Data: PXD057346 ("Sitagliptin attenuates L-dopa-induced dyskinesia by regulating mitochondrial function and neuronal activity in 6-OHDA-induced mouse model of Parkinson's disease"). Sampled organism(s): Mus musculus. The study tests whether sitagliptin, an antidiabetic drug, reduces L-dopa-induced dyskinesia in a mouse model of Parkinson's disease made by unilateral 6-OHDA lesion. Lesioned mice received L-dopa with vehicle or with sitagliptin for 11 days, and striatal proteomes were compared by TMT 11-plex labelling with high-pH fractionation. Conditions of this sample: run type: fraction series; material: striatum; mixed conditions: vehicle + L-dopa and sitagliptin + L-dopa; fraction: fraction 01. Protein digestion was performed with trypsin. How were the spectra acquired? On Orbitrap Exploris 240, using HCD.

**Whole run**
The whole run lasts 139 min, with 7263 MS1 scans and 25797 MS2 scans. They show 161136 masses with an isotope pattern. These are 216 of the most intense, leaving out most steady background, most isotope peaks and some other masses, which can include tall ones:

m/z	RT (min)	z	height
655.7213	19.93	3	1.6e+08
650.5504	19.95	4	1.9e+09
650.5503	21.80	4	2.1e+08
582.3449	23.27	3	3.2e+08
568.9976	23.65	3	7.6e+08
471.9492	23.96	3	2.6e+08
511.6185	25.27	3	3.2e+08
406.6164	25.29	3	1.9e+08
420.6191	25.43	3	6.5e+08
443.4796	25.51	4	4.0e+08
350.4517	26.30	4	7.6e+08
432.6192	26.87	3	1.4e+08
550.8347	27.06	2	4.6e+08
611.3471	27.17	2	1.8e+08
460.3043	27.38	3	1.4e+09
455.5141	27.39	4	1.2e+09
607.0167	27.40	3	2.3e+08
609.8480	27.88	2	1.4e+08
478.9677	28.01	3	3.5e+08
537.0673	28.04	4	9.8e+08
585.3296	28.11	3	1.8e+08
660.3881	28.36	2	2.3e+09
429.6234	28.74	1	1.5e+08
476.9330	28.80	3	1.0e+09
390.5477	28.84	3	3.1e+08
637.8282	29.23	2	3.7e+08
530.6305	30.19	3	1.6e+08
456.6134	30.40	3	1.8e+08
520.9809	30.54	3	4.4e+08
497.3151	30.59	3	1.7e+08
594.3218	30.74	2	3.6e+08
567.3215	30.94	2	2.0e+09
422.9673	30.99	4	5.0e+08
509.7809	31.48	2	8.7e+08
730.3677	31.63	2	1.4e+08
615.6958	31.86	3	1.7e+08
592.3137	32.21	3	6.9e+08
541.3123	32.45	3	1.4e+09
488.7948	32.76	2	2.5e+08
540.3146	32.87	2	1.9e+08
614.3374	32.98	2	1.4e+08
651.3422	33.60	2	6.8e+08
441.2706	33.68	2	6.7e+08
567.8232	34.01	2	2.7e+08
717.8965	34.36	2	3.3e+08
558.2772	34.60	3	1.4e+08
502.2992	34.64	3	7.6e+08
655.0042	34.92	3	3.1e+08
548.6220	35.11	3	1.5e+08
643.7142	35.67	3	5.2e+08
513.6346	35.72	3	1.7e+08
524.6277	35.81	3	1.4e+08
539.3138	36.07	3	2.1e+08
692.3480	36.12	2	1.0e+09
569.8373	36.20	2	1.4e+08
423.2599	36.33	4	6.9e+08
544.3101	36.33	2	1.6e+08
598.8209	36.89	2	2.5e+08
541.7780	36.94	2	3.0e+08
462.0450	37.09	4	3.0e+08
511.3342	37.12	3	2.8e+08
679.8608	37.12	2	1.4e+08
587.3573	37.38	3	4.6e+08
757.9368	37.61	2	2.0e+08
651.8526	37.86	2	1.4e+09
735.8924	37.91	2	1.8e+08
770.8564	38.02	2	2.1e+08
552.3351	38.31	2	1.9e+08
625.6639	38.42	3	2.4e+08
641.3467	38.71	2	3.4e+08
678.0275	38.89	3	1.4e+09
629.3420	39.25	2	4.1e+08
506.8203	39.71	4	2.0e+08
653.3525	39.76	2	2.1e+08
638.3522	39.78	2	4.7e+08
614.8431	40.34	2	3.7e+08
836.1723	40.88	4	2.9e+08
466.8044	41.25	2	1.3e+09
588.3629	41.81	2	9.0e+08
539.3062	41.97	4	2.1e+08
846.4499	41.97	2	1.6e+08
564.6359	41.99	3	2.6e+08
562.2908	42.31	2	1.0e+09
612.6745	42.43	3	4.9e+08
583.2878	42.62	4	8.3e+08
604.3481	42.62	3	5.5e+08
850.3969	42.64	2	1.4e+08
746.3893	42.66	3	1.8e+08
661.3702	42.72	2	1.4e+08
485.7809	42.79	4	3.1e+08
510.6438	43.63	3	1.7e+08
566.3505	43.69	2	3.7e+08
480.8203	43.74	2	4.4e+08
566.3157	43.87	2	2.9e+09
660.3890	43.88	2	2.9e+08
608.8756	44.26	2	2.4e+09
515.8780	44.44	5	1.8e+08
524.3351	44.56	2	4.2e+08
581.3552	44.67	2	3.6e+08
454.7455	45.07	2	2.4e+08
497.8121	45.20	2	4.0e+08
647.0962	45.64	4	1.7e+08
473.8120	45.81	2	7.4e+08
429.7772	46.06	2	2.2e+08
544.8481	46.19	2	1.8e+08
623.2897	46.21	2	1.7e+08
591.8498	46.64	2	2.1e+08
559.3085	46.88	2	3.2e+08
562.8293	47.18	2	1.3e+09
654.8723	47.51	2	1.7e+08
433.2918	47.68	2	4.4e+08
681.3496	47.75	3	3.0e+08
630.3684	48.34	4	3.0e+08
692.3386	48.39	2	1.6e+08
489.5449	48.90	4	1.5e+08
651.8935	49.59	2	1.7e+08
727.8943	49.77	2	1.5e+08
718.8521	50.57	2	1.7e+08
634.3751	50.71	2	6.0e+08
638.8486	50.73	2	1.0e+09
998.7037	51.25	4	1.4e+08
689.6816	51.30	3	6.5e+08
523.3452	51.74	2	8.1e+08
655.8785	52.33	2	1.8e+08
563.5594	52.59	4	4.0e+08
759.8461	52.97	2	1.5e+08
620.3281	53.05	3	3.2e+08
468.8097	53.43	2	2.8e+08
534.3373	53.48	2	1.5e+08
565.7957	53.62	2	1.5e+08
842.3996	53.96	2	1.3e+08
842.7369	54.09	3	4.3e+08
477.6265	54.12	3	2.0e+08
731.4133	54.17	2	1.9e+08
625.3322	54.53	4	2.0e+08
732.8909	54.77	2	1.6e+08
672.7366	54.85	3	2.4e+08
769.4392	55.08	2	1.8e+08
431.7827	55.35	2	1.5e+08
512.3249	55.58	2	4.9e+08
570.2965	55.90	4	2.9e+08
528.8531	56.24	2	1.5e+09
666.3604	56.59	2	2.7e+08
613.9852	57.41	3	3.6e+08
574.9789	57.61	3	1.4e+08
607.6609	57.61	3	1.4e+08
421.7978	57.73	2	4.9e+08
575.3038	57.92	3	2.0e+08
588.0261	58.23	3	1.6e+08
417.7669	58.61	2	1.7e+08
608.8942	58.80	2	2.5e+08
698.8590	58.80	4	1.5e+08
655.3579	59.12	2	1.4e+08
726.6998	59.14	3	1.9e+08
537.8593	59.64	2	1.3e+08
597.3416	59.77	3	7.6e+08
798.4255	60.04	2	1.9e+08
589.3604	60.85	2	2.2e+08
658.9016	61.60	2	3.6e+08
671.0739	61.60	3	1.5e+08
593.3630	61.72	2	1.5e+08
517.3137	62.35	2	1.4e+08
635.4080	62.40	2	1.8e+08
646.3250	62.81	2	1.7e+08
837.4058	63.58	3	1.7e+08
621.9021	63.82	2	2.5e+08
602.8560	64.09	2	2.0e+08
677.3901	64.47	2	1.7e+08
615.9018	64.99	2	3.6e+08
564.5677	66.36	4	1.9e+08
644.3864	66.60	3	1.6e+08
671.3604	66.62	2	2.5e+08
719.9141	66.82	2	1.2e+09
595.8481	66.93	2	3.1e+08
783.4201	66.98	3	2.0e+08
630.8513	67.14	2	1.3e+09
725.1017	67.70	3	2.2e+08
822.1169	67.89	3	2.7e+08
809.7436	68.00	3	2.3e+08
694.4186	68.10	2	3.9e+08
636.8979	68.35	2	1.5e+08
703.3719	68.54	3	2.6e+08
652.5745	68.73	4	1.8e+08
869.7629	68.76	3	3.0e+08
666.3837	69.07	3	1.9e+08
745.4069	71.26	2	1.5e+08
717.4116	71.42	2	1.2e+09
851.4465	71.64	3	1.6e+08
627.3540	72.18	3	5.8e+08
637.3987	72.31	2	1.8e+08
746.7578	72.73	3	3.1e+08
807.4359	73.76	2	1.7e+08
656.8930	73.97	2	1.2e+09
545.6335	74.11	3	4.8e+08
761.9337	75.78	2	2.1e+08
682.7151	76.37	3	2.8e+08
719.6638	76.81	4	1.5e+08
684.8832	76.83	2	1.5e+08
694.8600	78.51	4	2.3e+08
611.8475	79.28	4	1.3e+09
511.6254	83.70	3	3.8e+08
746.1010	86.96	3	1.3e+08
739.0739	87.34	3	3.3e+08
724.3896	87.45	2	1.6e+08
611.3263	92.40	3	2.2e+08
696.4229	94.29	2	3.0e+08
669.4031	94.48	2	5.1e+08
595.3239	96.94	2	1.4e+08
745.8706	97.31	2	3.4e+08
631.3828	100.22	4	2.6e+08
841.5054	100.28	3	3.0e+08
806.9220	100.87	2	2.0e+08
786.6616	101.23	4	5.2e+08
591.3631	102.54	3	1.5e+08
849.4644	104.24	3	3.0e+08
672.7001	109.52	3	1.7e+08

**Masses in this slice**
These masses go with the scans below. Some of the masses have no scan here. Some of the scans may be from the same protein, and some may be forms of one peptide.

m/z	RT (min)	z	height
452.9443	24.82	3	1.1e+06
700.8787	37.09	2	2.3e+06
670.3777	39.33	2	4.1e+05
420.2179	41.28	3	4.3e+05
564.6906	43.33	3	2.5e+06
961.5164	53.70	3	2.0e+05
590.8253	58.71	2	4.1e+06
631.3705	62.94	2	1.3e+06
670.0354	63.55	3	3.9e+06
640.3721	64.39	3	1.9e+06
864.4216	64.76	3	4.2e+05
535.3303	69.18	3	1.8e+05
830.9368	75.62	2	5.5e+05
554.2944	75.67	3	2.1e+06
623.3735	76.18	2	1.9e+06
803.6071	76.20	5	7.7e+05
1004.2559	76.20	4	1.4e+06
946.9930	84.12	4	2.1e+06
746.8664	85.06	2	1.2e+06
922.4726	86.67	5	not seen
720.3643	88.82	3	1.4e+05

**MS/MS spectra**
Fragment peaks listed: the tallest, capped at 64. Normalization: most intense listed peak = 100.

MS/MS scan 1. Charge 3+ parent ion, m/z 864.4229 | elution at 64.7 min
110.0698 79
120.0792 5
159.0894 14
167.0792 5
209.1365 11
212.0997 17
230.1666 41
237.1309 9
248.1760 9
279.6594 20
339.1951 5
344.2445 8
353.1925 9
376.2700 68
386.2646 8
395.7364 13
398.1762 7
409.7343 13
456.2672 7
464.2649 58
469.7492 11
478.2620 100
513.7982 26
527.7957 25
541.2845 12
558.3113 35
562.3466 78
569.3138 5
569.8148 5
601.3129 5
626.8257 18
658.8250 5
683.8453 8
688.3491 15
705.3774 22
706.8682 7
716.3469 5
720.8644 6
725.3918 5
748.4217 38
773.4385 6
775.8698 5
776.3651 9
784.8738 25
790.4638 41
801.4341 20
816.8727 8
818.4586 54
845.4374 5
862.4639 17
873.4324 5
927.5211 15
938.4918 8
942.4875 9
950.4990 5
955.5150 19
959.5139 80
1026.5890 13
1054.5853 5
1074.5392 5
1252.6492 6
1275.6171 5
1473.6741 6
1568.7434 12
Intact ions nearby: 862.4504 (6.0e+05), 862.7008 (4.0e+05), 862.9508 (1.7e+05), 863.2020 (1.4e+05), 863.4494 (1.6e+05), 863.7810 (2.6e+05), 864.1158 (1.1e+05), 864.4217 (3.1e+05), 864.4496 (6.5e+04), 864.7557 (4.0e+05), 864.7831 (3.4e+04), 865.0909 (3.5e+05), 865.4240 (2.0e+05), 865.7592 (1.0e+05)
Peptide matches:
1) [TMT6plex]-RGDFIHVM[Oxidation]DNSDPNWWK[TMT6plex] (near certain)
From: Growth factor receptor-bound protein 2 (Grb2, Q60631)
Explained peaks:
mz,ion
376.2700,y1
562.3466,y2
748.4217,y3
862.4639,y4
959.5139,y5
1074.5392,y6
1275.6171,y8
386.2646,b1
558.3113,b3
279.6594,b3^2
705.3774,b4
353.1925,b4^2
818.4586,b5
409.7343,b5^2
955.5150,b6
478.2620,b6^2
1054.5853,b7
527.7957,b7^2
601.3129,b8^2
658.8250,b9^2
816.8727,b12^2
845.4374,y4-NH3
942.4875,y5-NH3
1473.6741,y10-CH4SO
541.2845,b3-NH3
688.3491,b4-NH3
801.4341,b5-NH3
938.4918,b6-NH3
469.7492,b6-NH3^2
1252.6492,b9-CH4SO
1568.7434,b12-CH4SO
790.4638,a5
927.5211,a6
1026.5890,a7
209.1365,int(HV-CO)
212.0997,int(PN)
237.1309,int(HV)
398.1762,int(PNW)
110.0698,immonium H
120.0792,immonium F
159.0894,immonium W
230.1666,tag ion

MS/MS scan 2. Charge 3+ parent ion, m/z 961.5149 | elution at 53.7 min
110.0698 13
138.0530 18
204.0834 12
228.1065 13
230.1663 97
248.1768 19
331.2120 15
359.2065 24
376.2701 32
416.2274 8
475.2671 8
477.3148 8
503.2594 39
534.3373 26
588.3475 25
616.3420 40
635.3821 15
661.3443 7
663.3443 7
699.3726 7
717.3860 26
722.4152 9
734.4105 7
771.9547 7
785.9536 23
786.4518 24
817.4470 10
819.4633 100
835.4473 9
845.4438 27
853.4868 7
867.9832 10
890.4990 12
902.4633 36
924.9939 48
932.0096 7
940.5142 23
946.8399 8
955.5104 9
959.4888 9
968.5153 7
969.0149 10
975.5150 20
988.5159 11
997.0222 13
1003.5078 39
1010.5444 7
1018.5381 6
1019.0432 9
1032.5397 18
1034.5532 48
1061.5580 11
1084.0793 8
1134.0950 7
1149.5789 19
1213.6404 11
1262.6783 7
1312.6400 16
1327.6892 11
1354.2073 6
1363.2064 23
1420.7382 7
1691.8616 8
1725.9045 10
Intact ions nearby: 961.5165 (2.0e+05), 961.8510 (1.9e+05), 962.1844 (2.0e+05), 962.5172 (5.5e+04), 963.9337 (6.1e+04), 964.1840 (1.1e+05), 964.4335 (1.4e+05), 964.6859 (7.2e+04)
Peptide matches:
1) [TMT6plex]-EGSITQGTPLK[TMT6plex]YDSGAPSTGTK[TMT6plex] (near certain)
From: Nuclear receptor corepressor 2 (Ncor2, Q9WU42)
Explained peaks:
mz,ion
376.2701,y1
477.3148,y2
534.3373,y3
635.3821,y4
722.4152,y5
819.4633,y6
890.4990,y7
1034.5532,y9
1149.5789,y10
1312.6400,y11
835.4473,y12^2
940.5142,y14^2
1134.0950,y18^2
1262.6783,y21^2
359.2065,b1
416.2274,b2
503.2594,b3
616.3420,b4
717.3860,b5
845.4438,b6
902.4633,b7
1003.5078,b8
1213.6404,b10
785.9536,b11^2
924.9939,b13^2
968.5153,b14^2
997.0222,b15^2
1032.5397,b16^2
932.0096,y14-NH3^2
1010.5444,y16-H2O^2
699.3726,b5-H2O
988.5159,b15-NH3^2
331.2120,a1
475.2671,a3
588.3475,a4
817.4470,a6
975.5150,a8
955.5104,precursor-H2O^3
230.1663,tag ion
786.4518,b11^2 13C
969.0149,b14^2 13C

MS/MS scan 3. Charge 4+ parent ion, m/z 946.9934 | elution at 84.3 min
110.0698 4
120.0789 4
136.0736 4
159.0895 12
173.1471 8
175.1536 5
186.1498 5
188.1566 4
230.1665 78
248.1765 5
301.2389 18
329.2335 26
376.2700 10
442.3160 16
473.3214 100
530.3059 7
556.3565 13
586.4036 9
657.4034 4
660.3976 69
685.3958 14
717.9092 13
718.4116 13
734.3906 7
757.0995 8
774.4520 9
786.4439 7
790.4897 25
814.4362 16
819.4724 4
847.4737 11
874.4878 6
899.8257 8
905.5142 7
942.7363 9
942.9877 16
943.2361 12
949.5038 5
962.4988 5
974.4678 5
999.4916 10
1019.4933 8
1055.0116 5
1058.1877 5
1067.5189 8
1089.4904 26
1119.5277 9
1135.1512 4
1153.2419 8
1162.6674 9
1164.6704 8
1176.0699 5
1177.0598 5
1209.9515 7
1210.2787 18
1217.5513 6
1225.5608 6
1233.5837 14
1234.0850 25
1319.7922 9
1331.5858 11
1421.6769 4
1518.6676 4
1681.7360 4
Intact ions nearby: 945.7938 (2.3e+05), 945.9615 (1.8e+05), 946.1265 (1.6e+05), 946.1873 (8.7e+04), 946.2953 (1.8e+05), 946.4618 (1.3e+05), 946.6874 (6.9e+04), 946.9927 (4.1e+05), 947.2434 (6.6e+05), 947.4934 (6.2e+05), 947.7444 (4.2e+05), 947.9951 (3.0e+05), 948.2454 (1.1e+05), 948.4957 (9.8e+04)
Peptide matches:
1) [TMT6plex]-VLNEEC[Carbamidomethyl]DQNWYK[TMT6plex]AELN[Deamidated]GK[TMT6plex]DGFIPK[TMT6plex] (near certain)
From: Growth factor receptor-bound protein 2 (Grb2, Q60631)
Explained peaks:
mz,ion
376.2700,y1
473.3214,y2
586.4036,y3
790.4897,y5
905.5142,y6
1319.7922,y8
660.3976,y8^2
717.9092,y9^2
774.4520,y10^2
874.4878,y12^2
329.2335,b1
442.3160,b2
556.3565,b3
685.3958,b4
814.4362,b5
974.4678,b6
1089.4904,b7
1217.5513,b8
1331.5858,b9
1019.4933,b12^2
1055.0116,b13^2
1119.5277,b14^2
1176.0699,b15^2
1233.5837,b16^2
301.2389,a1
657.4034,a4
786.4439,a5
942.7363,precursor-NH3^4
530.3059,int(N[Deamidated]GK[TMT6plex])
120.0789,immonium F
136.0736,immonium Y
159.0895,immonium W
230.1665,tag ion
718.4116,y9^2 13C
942.9877,precursor-NH3^4 13C
943.2361,precursor-NH3^4 13C2
1234.0850,b16^2 13C

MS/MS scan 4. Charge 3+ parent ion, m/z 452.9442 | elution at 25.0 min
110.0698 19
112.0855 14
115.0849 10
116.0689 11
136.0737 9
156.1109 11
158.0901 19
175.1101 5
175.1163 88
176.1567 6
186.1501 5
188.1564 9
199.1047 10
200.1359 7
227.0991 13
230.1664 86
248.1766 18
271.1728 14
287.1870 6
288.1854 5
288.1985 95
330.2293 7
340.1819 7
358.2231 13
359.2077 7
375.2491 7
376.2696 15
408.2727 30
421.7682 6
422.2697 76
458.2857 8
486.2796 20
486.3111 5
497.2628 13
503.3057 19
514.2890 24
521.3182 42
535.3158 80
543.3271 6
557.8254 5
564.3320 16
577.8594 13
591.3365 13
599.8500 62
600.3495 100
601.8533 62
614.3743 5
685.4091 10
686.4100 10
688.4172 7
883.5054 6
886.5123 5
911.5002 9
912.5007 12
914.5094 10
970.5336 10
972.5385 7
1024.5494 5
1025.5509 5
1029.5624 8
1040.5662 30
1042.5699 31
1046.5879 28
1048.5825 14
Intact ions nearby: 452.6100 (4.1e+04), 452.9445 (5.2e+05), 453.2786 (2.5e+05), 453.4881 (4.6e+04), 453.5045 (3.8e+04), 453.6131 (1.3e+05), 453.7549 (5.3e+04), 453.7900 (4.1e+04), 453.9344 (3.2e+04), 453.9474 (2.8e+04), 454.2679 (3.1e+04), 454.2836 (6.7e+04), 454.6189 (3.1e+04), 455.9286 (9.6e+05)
Peptide matches:
1) [TMT6plex]-GAQK[TMT6plex]PELR (near certain)
From: Isoform 2 of Protein RUFY3 (Rufy3, Q9D394-2) (or a close relative)
Explained peaks:
mz,ion
175.1163,y1
288.1985,y2
514.2890,y4
287.1870,b1
358.2231,b2
486.2796,b3
422.2697,b4^2
535.3158,b6^2
158.0901,y1-NH3
271.1728,y2-NH3
497.2628,y4-NH3
330.2293,a2
458.2857,a3
340.1819,int(PEL)
112.0855,immonium R-NH3
230.1664,tag ion

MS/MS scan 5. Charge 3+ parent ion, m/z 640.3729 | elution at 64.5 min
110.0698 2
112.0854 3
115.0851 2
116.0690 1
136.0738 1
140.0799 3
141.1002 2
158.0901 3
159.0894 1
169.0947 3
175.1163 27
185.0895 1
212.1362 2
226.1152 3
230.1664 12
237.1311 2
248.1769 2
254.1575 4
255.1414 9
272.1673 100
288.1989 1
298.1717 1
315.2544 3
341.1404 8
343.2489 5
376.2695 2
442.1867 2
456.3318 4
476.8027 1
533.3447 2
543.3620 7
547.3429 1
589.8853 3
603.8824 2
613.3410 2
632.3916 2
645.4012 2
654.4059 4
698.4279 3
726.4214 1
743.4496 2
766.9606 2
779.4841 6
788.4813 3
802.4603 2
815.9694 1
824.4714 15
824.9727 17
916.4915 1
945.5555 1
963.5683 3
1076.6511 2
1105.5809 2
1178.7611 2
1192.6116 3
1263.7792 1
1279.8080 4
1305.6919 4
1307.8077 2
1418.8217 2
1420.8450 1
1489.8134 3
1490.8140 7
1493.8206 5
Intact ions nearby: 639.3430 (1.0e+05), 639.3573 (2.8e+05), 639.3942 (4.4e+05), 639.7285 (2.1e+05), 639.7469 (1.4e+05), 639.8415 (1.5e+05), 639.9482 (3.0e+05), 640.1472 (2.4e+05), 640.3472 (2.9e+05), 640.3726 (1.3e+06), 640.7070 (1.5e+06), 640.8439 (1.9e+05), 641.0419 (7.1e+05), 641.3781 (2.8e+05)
Peptide matches:
1) [TMT6plex]-LLSPRPSLLTPAGDPR (near certain)
From: Nuclear receptor corepressor 2 (Ncor2, Q9WU42)
Explained peaks:
mz,ion
175.1163,y1
272.1673,y2
343.2489,b1
456.3318,b2
543.3620,b3
547.3429,b8^2
603.8824,b9^2
1307.8077,b10
654.4059,b10^2
766.9606,b13^2
824.4714,b14^2
158.0901,y1-NH3
254.1575,y2-H2O
255.1414,y2-NH3
1105.5809,y11-H2O
779.4841,b5-NH3
963.5683,b7-NH3
1076.6511,b8-NH3
645.4012,b10-H2O^2
315.2544,a1
1279.8080,a10
141.1002,int(PA-CO)
169.0947,int(PA)
185.0895,int(SP)
226.1152,int(PAG)
298.1717,int(LSP)
341.1404,int(PAGD)
112.0854,immonium R-NH3
230.1664,tag ion
824.9727,b14^2 13C

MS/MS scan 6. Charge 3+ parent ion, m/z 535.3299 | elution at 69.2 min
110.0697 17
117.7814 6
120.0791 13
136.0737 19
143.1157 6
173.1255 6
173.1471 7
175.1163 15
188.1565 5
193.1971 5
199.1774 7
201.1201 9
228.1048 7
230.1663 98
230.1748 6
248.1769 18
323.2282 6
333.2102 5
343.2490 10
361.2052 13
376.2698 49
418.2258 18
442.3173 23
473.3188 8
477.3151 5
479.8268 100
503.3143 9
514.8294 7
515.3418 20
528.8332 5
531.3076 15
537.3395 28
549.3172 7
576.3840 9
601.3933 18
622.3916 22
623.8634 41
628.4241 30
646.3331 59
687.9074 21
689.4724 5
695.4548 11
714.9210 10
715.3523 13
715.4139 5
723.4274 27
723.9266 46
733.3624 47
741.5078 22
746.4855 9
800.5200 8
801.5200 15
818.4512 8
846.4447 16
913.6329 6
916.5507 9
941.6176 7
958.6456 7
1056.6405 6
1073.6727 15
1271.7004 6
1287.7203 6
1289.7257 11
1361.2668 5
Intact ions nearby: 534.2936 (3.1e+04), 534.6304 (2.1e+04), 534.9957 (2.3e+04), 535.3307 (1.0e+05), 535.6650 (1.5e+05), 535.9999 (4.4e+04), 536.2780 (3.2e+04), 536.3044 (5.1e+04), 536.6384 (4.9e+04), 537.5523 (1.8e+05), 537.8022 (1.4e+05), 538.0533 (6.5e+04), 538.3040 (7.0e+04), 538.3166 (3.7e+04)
Peptide matches:
1) [TMT6plex]-MGIN[Deamidated]SILLRK[TMT6plex] (near certain)
From: Novel acetylcholine receptor chaperone (Tmem35a, Q9D328)
Explained peaks:
mz,ion
376.2698,y1
323.2282,y3^2
958.6456,y6
479.8268,y6^2
1073.6727,y7
537.3395,y7^2
622.3916,y9^2
361.2052,b1
418.2258,b2
531.3076,b3
646.3331,b4
733.3624,b5
846.4447,b6
515.3418,y2-NH3
628.4241,y3-NH3
741.5078,y4-NH3
941.6176,y6-NH3
1056.6405,y7-NH3
715.3523,b5-H2O
333.2102,a1
503.3143,a3
818.4512,a6
173.1255,int(SI-CO)
201.1201,int(SI)
230.1663,tag ion

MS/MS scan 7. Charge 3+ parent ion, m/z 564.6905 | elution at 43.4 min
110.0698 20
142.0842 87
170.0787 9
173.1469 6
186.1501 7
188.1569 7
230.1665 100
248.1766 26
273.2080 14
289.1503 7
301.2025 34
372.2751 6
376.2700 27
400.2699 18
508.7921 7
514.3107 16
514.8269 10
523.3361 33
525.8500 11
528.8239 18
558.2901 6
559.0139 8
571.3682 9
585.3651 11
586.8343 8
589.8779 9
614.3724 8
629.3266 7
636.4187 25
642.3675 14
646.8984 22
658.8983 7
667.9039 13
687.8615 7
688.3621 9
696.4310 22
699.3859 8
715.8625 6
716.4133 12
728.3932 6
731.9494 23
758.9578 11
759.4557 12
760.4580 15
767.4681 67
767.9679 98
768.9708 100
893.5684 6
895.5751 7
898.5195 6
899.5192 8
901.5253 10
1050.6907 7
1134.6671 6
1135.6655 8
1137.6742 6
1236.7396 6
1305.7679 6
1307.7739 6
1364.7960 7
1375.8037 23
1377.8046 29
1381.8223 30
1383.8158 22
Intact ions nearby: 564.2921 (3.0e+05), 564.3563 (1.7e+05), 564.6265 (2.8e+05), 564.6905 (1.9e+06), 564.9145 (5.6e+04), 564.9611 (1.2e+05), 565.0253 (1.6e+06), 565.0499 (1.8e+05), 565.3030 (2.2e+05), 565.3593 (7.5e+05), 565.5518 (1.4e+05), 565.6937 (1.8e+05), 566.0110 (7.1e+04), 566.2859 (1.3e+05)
Peptide matches:
1) [TMT6plex]-AVNQGK[TMT6plex]IFK[TMT6plex] (near certain)
From: Elongation factor 1-gamma (Eef1g, Q9D8N0)
Explained peaks:
mz,ion
376.2700,y1
523.3361,y2
636.4187,y3
1050.6907,y5
525.8500,y5^2
589.8779,y6^2
646.8984,y7^2
696.4310,y8^2
301.2025,b1
400.2699,b2
514.3107,b3
642.3675,b4
699.3859,b5
528.8239,b6^2
585.3651,b7^2
658.8983,b8^2
273.2080,a1
372.2751,a2
614.3724,a4
559.0139,precursor-NH3^3
230.1665,tag ion

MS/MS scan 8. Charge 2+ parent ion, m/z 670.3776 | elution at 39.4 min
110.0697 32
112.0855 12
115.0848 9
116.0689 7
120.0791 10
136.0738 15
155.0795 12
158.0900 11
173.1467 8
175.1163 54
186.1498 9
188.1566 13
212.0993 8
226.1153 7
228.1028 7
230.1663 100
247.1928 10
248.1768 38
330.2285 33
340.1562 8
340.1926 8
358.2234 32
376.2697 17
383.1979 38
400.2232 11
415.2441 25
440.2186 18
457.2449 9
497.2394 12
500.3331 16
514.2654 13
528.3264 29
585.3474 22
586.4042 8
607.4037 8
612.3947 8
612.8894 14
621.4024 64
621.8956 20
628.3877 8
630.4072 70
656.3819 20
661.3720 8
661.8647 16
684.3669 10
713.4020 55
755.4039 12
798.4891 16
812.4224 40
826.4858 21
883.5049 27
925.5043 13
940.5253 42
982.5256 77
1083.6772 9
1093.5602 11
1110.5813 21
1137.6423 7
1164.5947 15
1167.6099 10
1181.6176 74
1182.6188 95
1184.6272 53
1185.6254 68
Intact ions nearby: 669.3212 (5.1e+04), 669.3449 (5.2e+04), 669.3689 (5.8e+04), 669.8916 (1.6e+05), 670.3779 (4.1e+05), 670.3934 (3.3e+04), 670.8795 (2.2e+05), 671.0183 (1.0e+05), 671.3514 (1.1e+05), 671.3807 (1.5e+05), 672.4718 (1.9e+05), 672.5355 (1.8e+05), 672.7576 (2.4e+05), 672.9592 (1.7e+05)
Peptide matches:
1) [TMT6plex]-QGLGAGLGGPGAR (near certain)
From: DDB1- and CUL4-associated factor 10 (Dcaf10, A2AKB9)
Explained peaks:
mz,ion
175.1163,y1
400.2232,y4
457.2449,y5
514.2654,y6
684.3669,y8
755.4039,y9
812.4224,y10
925.5043,y11
982.5256,y12
358.2234,b1
415.2441,b2
528.3264,b3
585.3474,b4
656.3819,b5
713.4020,b6
826.4858,b7
883.5049,b8
940.5253,b9
158.0900,y1-NH3
383.1979,y4-NH3
440.2186,y5-NH3
497.2394,y6-NH3
330.2285,a1
500.3331,a3
628.3877,a5
798.4891,a7
661.3720,precursor-H2O^2
661.8647,precursor-NH3^2
155.0795,int(GP)
212.0993,int(GGP)
226.1153,int(PGA)
112.0855,immonium R-NH3
230.1663,tag ion

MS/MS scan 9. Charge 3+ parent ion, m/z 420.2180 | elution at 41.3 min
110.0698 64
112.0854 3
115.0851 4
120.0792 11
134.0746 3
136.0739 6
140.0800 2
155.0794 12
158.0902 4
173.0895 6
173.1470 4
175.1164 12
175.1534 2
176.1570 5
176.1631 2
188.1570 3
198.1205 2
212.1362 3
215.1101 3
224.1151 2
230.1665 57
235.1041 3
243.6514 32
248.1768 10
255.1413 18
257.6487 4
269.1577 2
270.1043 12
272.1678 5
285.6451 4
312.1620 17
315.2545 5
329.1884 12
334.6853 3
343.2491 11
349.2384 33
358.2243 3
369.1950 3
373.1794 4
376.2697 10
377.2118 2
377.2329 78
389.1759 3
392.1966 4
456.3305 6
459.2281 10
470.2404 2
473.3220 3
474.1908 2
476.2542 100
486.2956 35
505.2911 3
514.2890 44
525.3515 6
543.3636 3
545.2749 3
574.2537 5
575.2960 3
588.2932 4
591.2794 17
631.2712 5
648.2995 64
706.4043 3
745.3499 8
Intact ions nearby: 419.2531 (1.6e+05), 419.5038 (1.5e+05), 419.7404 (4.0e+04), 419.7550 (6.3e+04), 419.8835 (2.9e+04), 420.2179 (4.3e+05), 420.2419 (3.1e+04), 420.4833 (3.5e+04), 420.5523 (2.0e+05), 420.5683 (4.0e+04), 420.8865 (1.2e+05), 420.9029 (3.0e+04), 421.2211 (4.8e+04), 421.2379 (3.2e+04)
Peptide matches:
1) [TMT6plex]-FHPGN[Deamidated]FGPR (near certain)
From: Small ribosomal subunit protein mS25 (Mrps25, Q9D125)
Explained peaks:
mz,ion
175.1164,y1
272.1678,y2
329.1884,y3
476.2542,y4
591.2794,y5
648.2995,y6
745.3499,y7
373.1794,y7^2
377.2329,b1
514.2890,b2
257.6487,b2^2
334.6853,b4^2
392.1966,b5^2
158.0902,y1-NH3
255.1413,y2-NH3
312.1620,y3-NH3
459.2281,y4-NH3
574.2537,y5-NH3
631.2712,y6-NH3
349.2384,a1
486.2956,a2
155.0794,int(PG)
270.1043,int(PGN[Deamidated])
474.1908,int(PGN[Deamidated]FG)
110.0698,immonium H
112.0854,immonium R-NH3
120.0792,immonium F
230.1665,tag ion

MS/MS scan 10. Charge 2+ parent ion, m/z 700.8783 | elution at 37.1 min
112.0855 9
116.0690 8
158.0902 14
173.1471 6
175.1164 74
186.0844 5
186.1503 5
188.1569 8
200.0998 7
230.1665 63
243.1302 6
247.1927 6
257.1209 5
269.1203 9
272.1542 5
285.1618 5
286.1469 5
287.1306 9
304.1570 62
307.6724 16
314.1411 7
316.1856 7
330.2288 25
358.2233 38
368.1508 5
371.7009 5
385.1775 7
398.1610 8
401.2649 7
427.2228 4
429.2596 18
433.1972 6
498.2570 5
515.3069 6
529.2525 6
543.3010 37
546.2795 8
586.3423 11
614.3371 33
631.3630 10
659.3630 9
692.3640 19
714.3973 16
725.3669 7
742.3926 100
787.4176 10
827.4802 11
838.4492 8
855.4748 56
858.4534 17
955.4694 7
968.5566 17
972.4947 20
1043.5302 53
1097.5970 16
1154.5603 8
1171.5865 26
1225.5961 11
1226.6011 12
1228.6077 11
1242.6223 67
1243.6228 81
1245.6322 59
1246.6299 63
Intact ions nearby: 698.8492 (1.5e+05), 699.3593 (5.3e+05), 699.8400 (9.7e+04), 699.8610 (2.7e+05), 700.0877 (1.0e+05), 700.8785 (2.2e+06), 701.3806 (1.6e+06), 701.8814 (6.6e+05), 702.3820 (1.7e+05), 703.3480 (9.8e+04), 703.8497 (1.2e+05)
Peptide matches:
1) [TMT6plex]-QANAQLLEER (near certain)
From: Mitotic spindle assembly checkpoint protein MAD1 (Mad1l1, Q9WTX8)
Explained peaks:
mz,ion
175.1164,y1
304.1570,y2
433.1972,y3
546.2795,y4
659.3630,y5
787.4176,y6
858.4534,y7
972.4947,y8
1043.5302,y9
358.2233,b1
429.2596,b2
543.3010,b3
614.3371,b4
742.3926,b5
855.4748,b6
968.5566,b7
1097.5970,b8
158.0902,y1-NH3
286.1469,y2-H2O
287.1306,y2-NH3
529.2525,y4-NH3
955.4694,y8-NH3
725.3669,b5-NH3
838.4492,b6-NH3
330.2288,a1
401.2649,a2
515.3069,a3
586.3423,a4
714.3973,a5
827.4802,a6
692.3640,precursor-NH3^2
186.0844,int(AN)
200.0998,int(AQ)
243.1302,int(LE)
257.1209,int(ANA)
314.1411,int(NAQ)
385.1775,int(ANAQ)
427.2228,int(NAQL)
112.0855,immonium R-NH3
230.1665,tag ion

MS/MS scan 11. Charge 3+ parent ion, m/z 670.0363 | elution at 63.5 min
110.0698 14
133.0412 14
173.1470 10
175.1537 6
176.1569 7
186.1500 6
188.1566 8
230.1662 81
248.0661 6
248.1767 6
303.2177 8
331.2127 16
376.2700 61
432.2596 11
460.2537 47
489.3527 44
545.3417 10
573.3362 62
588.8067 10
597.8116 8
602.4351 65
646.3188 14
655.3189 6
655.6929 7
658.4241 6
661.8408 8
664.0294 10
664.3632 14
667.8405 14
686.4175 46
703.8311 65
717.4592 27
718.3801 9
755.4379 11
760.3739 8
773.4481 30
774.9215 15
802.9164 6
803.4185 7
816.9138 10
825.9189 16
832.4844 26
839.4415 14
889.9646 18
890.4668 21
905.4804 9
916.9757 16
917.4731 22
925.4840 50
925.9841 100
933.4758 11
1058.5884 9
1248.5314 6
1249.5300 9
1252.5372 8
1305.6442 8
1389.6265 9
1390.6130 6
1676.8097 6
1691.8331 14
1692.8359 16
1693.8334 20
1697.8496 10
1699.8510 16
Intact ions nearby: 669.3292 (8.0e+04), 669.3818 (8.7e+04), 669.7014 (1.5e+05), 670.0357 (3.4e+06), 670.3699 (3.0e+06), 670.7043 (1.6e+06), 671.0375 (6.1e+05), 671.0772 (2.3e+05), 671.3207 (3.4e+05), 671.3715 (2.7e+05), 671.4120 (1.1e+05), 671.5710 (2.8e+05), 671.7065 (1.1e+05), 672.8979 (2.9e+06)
Peptide matches:
1) [TMT6plex]-TELLSC[Carbamidomethyl]SRDDLLK[TMT6plex] (near certain)
From: Autophagy-related protein 16-1 (Atg16l1, Q8C0J2)
Explained peaks:
mz,ion
376.2700,y1
489.3527,y2
602.4351,y3
717.4592,y4
832.4844,y5
661.8408,y9^2
718.3801,y10^2
774.9215,y11^2
839.4415,y12^2
331.2127,b1
460.2537,b2
573.3362,b3
686.4175,b4
773.4481,b5
933.4758,b6
588.8067,b8^2
646.3188,b9^2
703.8311,b10^2
760.3739,b11^2
816.9138,b12^2
1058.5884,y7-NH3
1305.6442,y9-NH3
755.4379,b5-H2O
1389.6265,b10-NH3
303.2177,a1
432.2596,a2
545.3417,a3
658.4241,a4
905.4804,a6
664.0294,precursor-H2O^3
664.3632,precursor-NH3^3
248.0661,int(SC[Carbamidomethyl])
133.0412,immonium C(cam)
230.1662,tag ion

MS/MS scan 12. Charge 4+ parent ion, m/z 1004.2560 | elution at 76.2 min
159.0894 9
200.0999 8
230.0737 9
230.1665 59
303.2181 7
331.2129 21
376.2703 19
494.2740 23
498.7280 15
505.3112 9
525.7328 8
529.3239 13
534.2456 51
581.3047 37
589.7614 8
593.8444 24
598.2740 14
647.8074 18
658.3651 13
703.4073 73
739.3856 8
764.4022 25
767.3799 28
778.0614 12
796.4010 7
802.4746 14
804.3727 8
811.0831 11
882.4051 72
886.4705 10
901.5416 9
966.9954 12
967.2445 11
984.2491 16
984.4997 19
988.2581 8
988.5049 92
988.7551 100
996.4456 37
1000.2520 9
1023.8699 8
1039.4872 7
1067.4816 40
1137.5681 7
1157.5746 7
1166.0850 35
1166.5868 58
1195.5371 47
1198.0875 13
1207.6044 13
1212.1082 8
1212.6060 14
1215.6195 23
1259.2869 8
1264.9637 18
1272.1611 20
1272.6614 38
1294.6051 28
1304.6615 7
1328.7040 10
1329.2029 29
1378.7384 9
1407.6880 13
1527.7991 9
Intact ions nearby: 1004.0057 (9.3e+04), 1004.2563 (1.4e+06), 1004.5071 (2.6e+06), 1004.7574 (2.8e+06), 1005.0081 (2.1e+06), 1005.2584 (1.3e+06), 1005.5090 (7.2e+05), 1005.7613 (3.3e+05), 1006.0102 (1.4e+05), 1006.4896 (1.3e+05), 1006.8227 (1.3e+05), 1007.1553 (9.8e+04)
Peptide matches:
1) [TMT6plex]-TYSWDNAQVILVGNK[TMT6plex]C[Carbamidomethyl]DM[Oxidation]EEERVVPTEK[TMT6plex] (near certain)
From: Ras-related protein Rab-3B (Rab3b, Q9CZT8)
Explained peaks:
mz,ion
376.2703,y1
505.3112,y2
703.4073,y4
802.4746,y5
901.5416,y6
529.3239,y7^2
593.8444,y8^2
658.3651,y9^2
796.4010,y11^2
1198.0875,y16^2
331.2129,b1
494.2740,b2
581.3047,b3
767.3799,b4
882.4051,b5
996.4456,b6
1067.4816,b7
1195.5371,b8
1294.6051,b9
1407.6880,b10
1212.1082,b17^2
1527.7991,y11-CH4SO
764.4022,y11-CH4SO^2
1166.0850,y16-CH4SO^2
303.2181,a1
739.3856,a4
1039.4872,a7
988.2581,precursor-CH4SO^4
159.0894,immonium W
230.1665,tag ion
1166.5868,y16-CH4SO^2 13C
1212.6060,b17^2 13C

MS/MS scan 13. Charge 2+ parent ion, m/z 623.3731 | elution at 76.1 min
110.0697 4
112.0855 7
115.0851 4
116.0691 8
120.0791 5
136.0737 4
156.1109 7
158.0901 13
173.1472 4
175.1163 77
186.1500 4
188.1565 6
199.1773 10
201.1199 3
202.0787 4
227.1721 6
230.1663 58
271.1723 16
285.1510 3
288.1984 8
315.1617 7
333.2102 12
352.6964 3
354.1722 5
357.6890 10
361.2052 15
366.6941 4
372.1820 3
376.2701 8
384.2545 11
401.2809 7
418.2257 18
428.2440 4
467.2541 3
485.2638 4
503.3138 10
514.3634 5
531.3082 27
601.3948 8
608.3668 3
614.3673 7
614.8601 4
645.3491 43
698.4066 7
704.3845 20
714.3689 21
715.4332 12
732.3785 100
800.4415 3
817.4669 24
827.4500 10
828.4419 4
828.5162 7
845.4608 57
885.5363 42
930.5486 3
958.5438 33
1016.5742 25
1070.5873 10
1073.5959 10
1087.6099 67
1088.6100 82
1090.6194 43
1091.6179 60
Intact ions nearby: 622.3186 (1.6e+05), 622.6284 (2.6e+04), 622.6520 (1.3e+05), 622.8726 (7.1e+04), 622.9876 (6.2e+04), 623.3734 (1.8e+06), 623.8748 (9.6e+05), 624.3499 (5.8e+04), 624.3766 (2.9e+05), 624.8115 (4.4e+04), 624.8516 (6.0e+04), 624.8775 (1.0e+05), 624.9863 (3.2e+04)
Compared with scan 6, this peptide measures about 358.24 Da lighter. The peaks in common include that scan's b1, b2 and b3. Shifted by that mass: scan 6's y7 to 715.4332 (y6 here).
Peptide matches:
1) [TMT6plex]-MGINSILLR (near certain)
From: Novel acetylcholine receptor chaperone (Tmem35a, Q9D328)
Explained peaks:
mz,ion
175.1163,y1
288.1984,y2
401.2809,y3
514.3634,y4
601.3948,y5
715.4332,y6
828.5162,y7
885.5363,y8
361.2052,b1
418.2257,b2
531.3082,b3
645.3491,b4
732.3785,b5
845.4608,b6
958.5438,b7
158.0901,y1-NH3
271.1723,y2-NH3
384.2545,y3-NH3
698.4066,y6-NH3
714.3689,b5-H2O
827.4500,b6-H2O
828.4419,b6-NH3
333.2102,a1
503.3138,a3
704.3845,a5
817.4669,a6
930.5486,a7
614.3673,precursor-H2O^2
614.8601,precursor-NH3^2
199.1773,int(IL-CO)
201.1199,int(SI)
202.0787,int(NS)
227.1721,int(IL)
285.1510,int(GIN)
315.1617,int(INS)
372.1820,int(GINS)
428.2440,int(INSI)
112.0855,immonium R-NH3
230.1663,tag ion

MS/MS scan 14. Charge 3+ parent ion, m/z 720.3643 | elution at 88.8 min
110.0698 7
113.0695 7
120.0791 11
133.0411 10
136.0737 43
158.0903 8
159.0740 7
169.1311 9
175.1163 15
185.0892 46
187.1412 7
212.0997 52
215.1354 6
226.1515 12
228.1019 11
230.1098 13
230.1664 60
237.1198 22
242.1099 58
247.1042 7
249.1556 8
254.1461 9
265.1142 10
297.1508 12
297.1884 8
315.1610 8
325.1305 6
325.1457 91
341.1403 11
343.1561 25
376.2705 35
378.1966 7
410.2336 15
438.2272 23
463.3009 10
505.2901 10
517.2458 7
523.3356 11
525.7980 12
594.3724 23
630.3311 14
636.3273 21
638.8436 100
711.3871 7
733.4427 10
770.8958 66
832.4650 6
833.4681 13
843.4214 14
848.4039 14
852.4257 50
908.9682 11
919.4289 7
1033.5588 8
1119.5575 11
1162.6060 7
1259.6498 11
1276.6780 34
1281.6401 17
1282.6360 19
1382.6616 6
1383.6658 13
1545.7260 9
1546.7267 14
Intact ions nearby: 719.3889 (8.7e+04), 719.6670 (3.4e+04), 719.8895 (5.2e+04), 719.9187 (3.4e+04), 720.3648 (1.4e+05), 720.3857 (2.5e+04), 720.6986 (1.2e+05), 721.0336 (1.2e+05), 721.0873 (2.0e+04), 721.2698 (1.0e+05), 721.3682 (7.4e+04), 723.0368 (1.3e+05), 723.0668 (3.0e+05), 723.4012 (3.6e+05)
Peptide matches:
1) [Acetyl]-AAGTLYTYPENWRAFK[TMT6plex] (near certain)
From: Elongation factor 1-gamma (Eef1g, Q9D8N0)
Explained peaks:
mz,ion
376.2705,y1
523.3356,y2
594.3724,y3
525.7980,y6^2
1276.6780,y8
638.8436,y8^2
770.8958,y10^2
852.4257,y11^2
908.9682,y12^2
185.0892,b2
242.1099,b3
343.1561,b4
733.4427,y4-NH3
1033.5588,y6-NH3
1162.6060,y7-NH3
1259.6498,y8-NH3
630.3311,y8-NH3^2
843.4214,y11-H2O^2
325.1457,b4-H2O
438.2272,b5-H2O
315.1610,a4
159.0740,int(GT)
187.1412,int(TL-CO)
212.0997,int(AGT-H2O)
215.1354,int(TL)
230.1098,int(AGT)
237.1198,int(YT-CO)
247.1042,int(YT-H2O)
265.1142,int(YT)
341.1403,int(PEN)
378.1966,int(TLY)
120.0791,immonium F
136.0737,immonium Y
230.1664,tag ion

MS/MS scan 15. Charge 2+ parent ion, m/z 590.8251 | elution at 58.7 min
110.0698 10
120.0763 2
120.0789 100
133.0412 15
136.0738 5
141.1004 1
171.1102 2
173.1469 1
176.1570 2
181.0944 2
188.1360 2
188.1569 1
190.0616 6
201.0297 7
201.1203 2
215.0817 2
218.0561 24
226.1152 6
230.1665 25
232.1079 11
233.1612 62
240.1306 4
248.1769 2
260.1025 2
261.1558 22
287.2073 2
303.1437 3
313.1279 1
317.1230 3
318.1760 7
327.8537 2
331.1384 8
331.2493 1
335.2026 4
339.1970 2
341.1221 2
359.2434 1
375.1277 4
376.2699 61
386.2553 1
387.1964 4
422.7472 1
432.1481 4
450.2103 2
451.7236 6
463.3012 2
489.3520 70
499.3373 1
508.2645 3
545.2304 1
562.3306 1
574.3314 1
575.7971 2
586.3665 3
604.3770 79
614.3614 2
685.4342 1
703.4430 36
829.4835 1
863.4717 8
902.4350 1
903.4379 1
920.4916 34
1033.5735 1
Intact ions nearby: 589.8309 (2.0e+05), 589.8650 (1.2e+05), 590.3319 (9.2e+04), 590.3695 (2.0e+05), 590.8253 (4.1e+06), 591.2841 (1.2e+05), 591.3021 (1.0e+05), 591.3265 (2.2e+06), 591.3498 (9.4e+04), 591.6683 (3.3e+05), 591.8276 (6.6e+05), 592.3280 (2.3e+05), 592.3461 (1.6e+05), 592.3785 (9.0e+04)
Peptide matches:
1) FLGC[Carbamidomethyl]VDIK[TMT6plex] (near certain)
From: 26S proteasome non-ATPase regulatory subunit 13 (Psmd13, Q9WVJ2)
Explained peaks:
mz,ion
376.2699,y1
489.3520,y2
604.3770,y3
703.4430,y4
863.4717,y5
920.4916,y6
1033.5735,y7
261.1558,b2
318.1760,b3
359.2434,y1-NH3
586.3665,y3-H2O
685.4342,y4-H2O
233.1612,a2
171.1102,int(LG)
190.0616,int(GC[Carbamidomethyl]-CO)
218.0561,int(GC[Carbamidomethyl])
232.1079,int(C[Carbamidomethyl]V-CO)
260.1025,int(C[Carbamidomethyl]V)
317.1230,int(GC[Carbamidomethyl]V)
331.1384,int(LGC[Carbamidomethyl])
375.1277,int(C[Carbamidomethyl]VD)
432.1481,int(GC[Carbamidomethyl]VD)
120.0789,immonium F
133.0412,immonium C(cam)
230.1665,tag ion

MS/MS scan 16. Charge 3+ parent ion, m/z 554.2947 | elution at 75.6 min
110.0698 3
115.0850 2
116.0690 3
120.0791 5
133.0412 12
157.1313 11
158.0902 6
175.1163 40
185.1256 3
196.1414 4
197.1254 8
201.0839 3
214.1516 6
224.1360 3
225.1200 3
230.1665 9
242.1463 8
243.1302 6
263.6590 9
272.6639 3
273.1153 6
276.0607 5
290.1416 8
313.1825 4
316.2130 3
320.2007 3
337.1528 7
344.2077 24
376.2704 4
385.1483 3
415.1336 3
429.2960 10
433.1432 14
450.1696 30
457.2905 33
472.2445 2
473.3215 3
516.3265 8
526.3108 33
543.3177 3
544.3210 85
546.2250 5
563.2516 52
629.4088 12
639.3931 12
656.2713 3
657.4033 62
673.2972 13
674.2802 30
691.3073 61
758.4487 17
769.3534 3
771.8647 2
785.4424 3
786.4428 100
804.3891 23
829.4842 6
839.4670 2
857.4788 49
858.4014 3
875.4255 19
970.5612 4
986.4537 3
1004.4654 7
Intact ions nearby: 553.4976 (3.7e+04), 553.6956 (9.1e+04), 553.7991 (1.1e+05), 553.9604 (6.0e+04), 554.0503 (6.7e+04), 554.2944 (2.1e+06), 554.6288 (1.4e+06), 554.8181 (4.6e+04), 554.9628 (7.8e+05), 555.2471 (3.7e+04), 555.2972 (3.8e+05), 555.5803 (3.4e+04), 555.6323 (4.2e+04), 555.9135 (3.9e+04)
Peptide matches:
1) [TMT6plex]-NLSLEAIQLC[Carbamidomethyl]DR (near certain)
From: Phytanoyl-CoA hydroxylase-interacting protein-like (Phyhipl, Q8BGT8)
Explained peaks:
mz,ion
175.1163,y1
290.1416,y2
450.1696,y3
563.2516,y4
691.3073,y5
804.3891,y6
875.4255,y7
1004.4654,y8
344.2077,b1
457.2905,b2
544.3210,b3
657.4033,b4
786.4428,b5
857.4788,b6
970.5612,b7
158.0902,y1-NH3
273.1153,y2-NH3
433.1432,y3-NH3
546.2250,y4-NH3
673.2972,y5-H2O
674.2802,y5-NH3
337.1528,y5-H2O^2
858.4014,y7-NH3
986.4537,y8-H2O
526.3108,b3-H2O
639.3931,b4-H2O
839.4670,b6-H2O
316.2130,a1
429.2960,a2
516.3265,a3
629.4088,a4
758.4487,a5
829.4842,a6
157.1313,int(AI-CO)
185.1256,int(AI)
201.0839,int(EA)
214.1516,int(IQ-CO)
225.1200,int(LE-H2O)
242.1463,int(IQ)
243.1302,int(LE)
276.0607,int(C[Carbamidomethyl]D)
313.1825,int(AIQ)
133.0412,immonium C(cam)
230.1665,tag ion

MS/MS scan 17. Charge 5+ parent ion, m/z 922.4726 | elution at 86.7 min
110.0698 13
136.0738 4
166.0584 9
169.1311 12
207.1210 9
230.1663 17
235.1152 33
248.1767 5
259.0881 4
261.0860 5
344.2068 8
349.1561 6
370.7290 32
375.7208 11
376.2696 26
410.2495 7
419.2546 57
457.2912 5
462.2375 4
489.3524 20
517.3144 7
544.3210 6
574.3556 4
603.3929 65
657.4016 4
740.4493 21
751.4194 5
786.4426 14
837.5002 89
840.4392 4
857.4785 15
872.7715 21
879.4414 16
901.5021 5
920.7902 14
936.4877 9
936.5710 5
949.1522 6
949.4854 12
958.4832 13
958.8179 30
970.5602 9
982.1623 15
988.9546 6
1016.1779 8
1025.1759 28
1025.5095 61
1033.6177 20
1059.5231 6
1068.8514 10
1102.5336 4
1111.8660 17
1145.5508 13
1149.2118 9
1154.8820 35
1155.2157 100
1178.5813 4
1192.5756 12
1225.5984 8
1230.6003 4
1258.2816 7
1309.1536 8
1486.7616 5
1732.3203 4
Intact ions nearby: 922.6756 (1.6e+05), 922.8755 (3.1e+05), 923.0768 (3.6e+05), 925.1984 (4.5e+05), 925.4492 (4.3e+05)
Relative to scan 16, this peptide measures about 2947.46 Da heavier. The peaks in common include scan 16's b1, b2, b3, b4, b5, b6 and b7.
Peptide matches:
1) [TMT6plex]-NLSLEAIQLC[Carbamidomethyl]DRDGNK[TMT6plex]SQDSGIAEMEELPVPHNIK[TMT6plex] (near certain)
From: Phytanoyl-CoA hydroxylase-interacting protein-like (Phyhipl, Q8BGT8)
Explained peaks:
mz,ion
376.2696,y1
489.3524,y2
603.3929,y3
740.4493,y4
370.7290,y4^2
837.5002,y5
419.2546,y5^2
936.5710,y6
1033.6177,y7
517.3144,y7^2
344.2068,b1
457.2912,b2
544.3210,b3
657.4016,b4
786.4426,b5
857.4785,b6
970.5602,b7
1486.7616,b11
879.4414,b13^2
872.7715,b19^3
920.7902,b21^3
958.4832,b22^3
982.1623,b23^3
1025.1759,b24^3
1068.8514,b25^3
1111.8660,b26^3
1154.8820,b27^3
1192.5756,b28^3
207.1210,int(PH-CO)
235.1152,int(PH)
259.0881,int(EE)
261.0860,int(EM)
349.1561,int(PHN)
462.2375,int(PHNI)
110.0698,immonium H
230.1663,tag ion
958.8179,b22^3 13C
1025.5095,b24^3 13C
1155.2157,b27^3 13C

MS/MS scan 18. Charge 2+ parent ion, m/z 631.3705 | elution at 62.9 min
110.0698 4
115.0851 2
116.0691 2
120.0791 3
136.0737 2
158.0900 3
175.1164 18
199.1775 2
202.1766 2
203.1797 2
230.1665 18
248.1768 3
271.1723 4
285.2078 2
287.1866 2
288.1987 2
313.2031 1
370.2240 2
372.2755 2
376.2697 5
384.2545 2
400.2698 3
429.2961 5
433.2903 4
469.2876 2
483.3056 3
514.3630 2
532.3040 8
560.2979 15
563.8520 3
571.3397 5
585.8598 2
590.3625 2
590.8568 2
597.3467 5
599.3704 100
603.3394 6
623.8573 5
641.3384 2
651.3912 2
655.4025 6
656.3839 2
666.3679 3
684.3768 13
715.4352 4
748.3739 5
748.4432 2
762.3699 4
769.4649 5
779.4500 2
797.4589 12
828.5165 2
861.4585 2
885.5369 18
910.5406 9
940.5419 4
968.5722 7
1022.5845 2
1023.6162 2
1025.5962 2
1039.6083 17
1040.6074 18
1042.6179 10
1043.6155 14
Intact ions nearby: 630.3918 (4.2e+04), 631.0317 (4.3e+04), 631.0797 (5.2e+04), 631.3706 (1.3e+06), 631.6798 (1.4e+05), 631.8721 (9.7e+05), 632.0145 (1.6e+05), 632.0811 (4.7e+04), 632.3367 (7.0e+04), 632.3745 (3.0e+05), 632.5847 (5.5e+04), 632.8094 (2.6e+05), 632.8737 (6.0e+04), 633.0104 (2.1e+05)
Compared with scan 13, this peptide measures about 15.99 Da heavier. Shared peaks include that scan's y1, y2, y4, y6, y7 and y8. Shifted by that mass: scan 13's b5 to 748.3739, b6 to 861.4585.
Peptide matches:
1) [TMT6plex]-M[Oxidation]GINSILLR (very likely)
From: Novel acetylcholine receptor chaperone (Tmem35a, Q9D328)
Explained peaks:
mz,ion
175.1164,y1
288.1987,y2
514.3630,y4
715.4352,y6
828.5165,y7
885.5369,y8
748.3739,b5
861.4585,b6
158.0900,y1-NH3
271.1723,y2-NH3
384.2545,y3-NH3
370.2240,b2-CH4SO
483.3056,b3-CH4SO
597.3467,b4-CH4SO
684.3768,b5-CH4SO
797.4589,b6-CH4SO
910.5406,b7-CH4SO
599.3704,precursor-CH4SO^2
230.1665,tag ion

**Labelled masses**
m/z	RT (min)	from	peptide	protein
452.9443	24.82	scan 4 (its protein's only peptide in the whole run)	[TMT6plex]-GAQK[TMT6plex]PELR	Rufy3 (or a close relative) (rests on one peptide)
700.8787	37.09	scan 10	[TMT6plex]-QANAQLLEER	Mad1l1
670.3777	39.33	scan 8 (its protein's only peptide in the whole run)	[TMT6plex]-QGLGAGLGGPGAR	Dcaf10 (rests on one peptide)
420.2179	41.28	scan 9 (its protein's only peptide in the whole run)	[TMT6plex]-FHPGN[Deamidated]FGPR	Mrps25 (rests on one peptide)
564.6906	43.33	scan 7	[TMT6plex]-AVNQGK[TMT6plex]IFK[TMT6plex]	Eef1g
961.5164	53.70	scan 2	[TMT6plex]-EGSITQGTPLK[TMT6plex]YDSGAPSTGTK[TMT6plex]	Ncor2
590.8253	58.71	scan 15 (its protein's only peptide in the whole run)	FLGC[Carbamidomethyl]VDIK[TMT6plex]	Psmd13 (rests on one peptide)
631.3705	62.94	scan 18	[TMT6plex]-M[Oxidation]GINSILLR	Tmem35a
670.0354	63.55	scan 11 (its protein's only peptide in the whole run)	[TMT6plex]-TELLSC[Carbamidomethyl]SRDDLLK[TMT6plex]	Atg16l1 (rests on one peptide)
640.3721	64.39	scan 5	[TMT6plex]-LLSPRPSLLTPAGDPR	Ncor2
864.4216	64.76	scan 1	[TMT6plex]-RGDFIHVM[Oxidation]DNSDPNWWK[TMT6plex]	Grb2
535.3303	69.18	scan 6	[TMT6plex]-MGIN[Deamidated]SILLRK[TMT6plex]	Tmem35a
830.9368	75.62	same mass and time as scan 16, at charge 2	[TMT6plex]-NLSLEAIQLC[Carbamidomethyl]DR	Phyhipl
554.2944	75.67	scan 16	[TMT6plex]-NLSLEAIQLC[Carbamidomethyl]DR	Phyhipl
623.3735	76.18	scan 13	[TMT6plex]-MGINSILLR	Tmem35a
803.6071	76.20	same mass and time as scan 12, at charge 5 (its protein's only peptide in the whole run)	[TMT6plex]-TYSWDNAQVILVGNK[TMT6plex]C[Carbamidomethyl]DM[Oxidation]EEERVVPTEK[TMT6plex]	Rab3b (rests on one peptide)
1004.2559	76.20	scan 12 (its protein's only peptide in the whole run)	[TMT6plex]-TYSWDNAQVILVGNK[TMT6plex]C[Carbamidomethyl]DM[Oxidation]EEERVVPTEK[TMT6plex]	Rab3b (rests on one peptide)
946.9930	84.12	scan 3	[TMT6plex]-VLNEEC[Carbamidomethyl]DQNWYK[TMT6plex]AELN[Deamidated]GK[TMT6plex]DGFIPK[TMT6plex]	Grb2
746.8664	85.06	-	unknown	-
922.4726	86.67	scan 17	[TMT6plex]-NLSLEAIQLC[Carbamidomethyl]DRDGNK[TMT6plex]SQDSGIAEMEELPVPHNIK[TMT6plex]	Phyhipl
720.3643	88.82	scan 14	[Acetyl]-AAGTLYTYPENWRAFK[TMT6plex]	Eef1g

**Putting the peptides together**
- Scans 1 and 3: 2 peptides of Growth factor receptor-bound protein 2 (Grb2, Q60631). These scans cover residues 27-50 and 179-195 of its 217 residues.
- Scans 2 and 5: 2 peptides of Nuclear receptor corepressor 2 (Ncor2, Q9WU42). These scans cover residues 936-951 and 1418-1439 of its 2472 residues.
- Scans 6, 13 and 18: 2 peptides of Novel acetylcholine receptor chaperone (Tmem35a, Q9D328). These scans cover residues 57-66 of its 167 residues.
- Scans 7 and 14: 2 peptides of Elongation factor 1-gamma (Eef1g, Q9D8N0). These scans cover residues 2-17 and 429-437 of its 437 residues.
- Scans 16 and 17: 2 peptides of Phytanoyl-CoA hydroxylase-interacting protein-like (Phyhipl, Q8BGT8). These scans cover residues 22-56 of its 375 residues.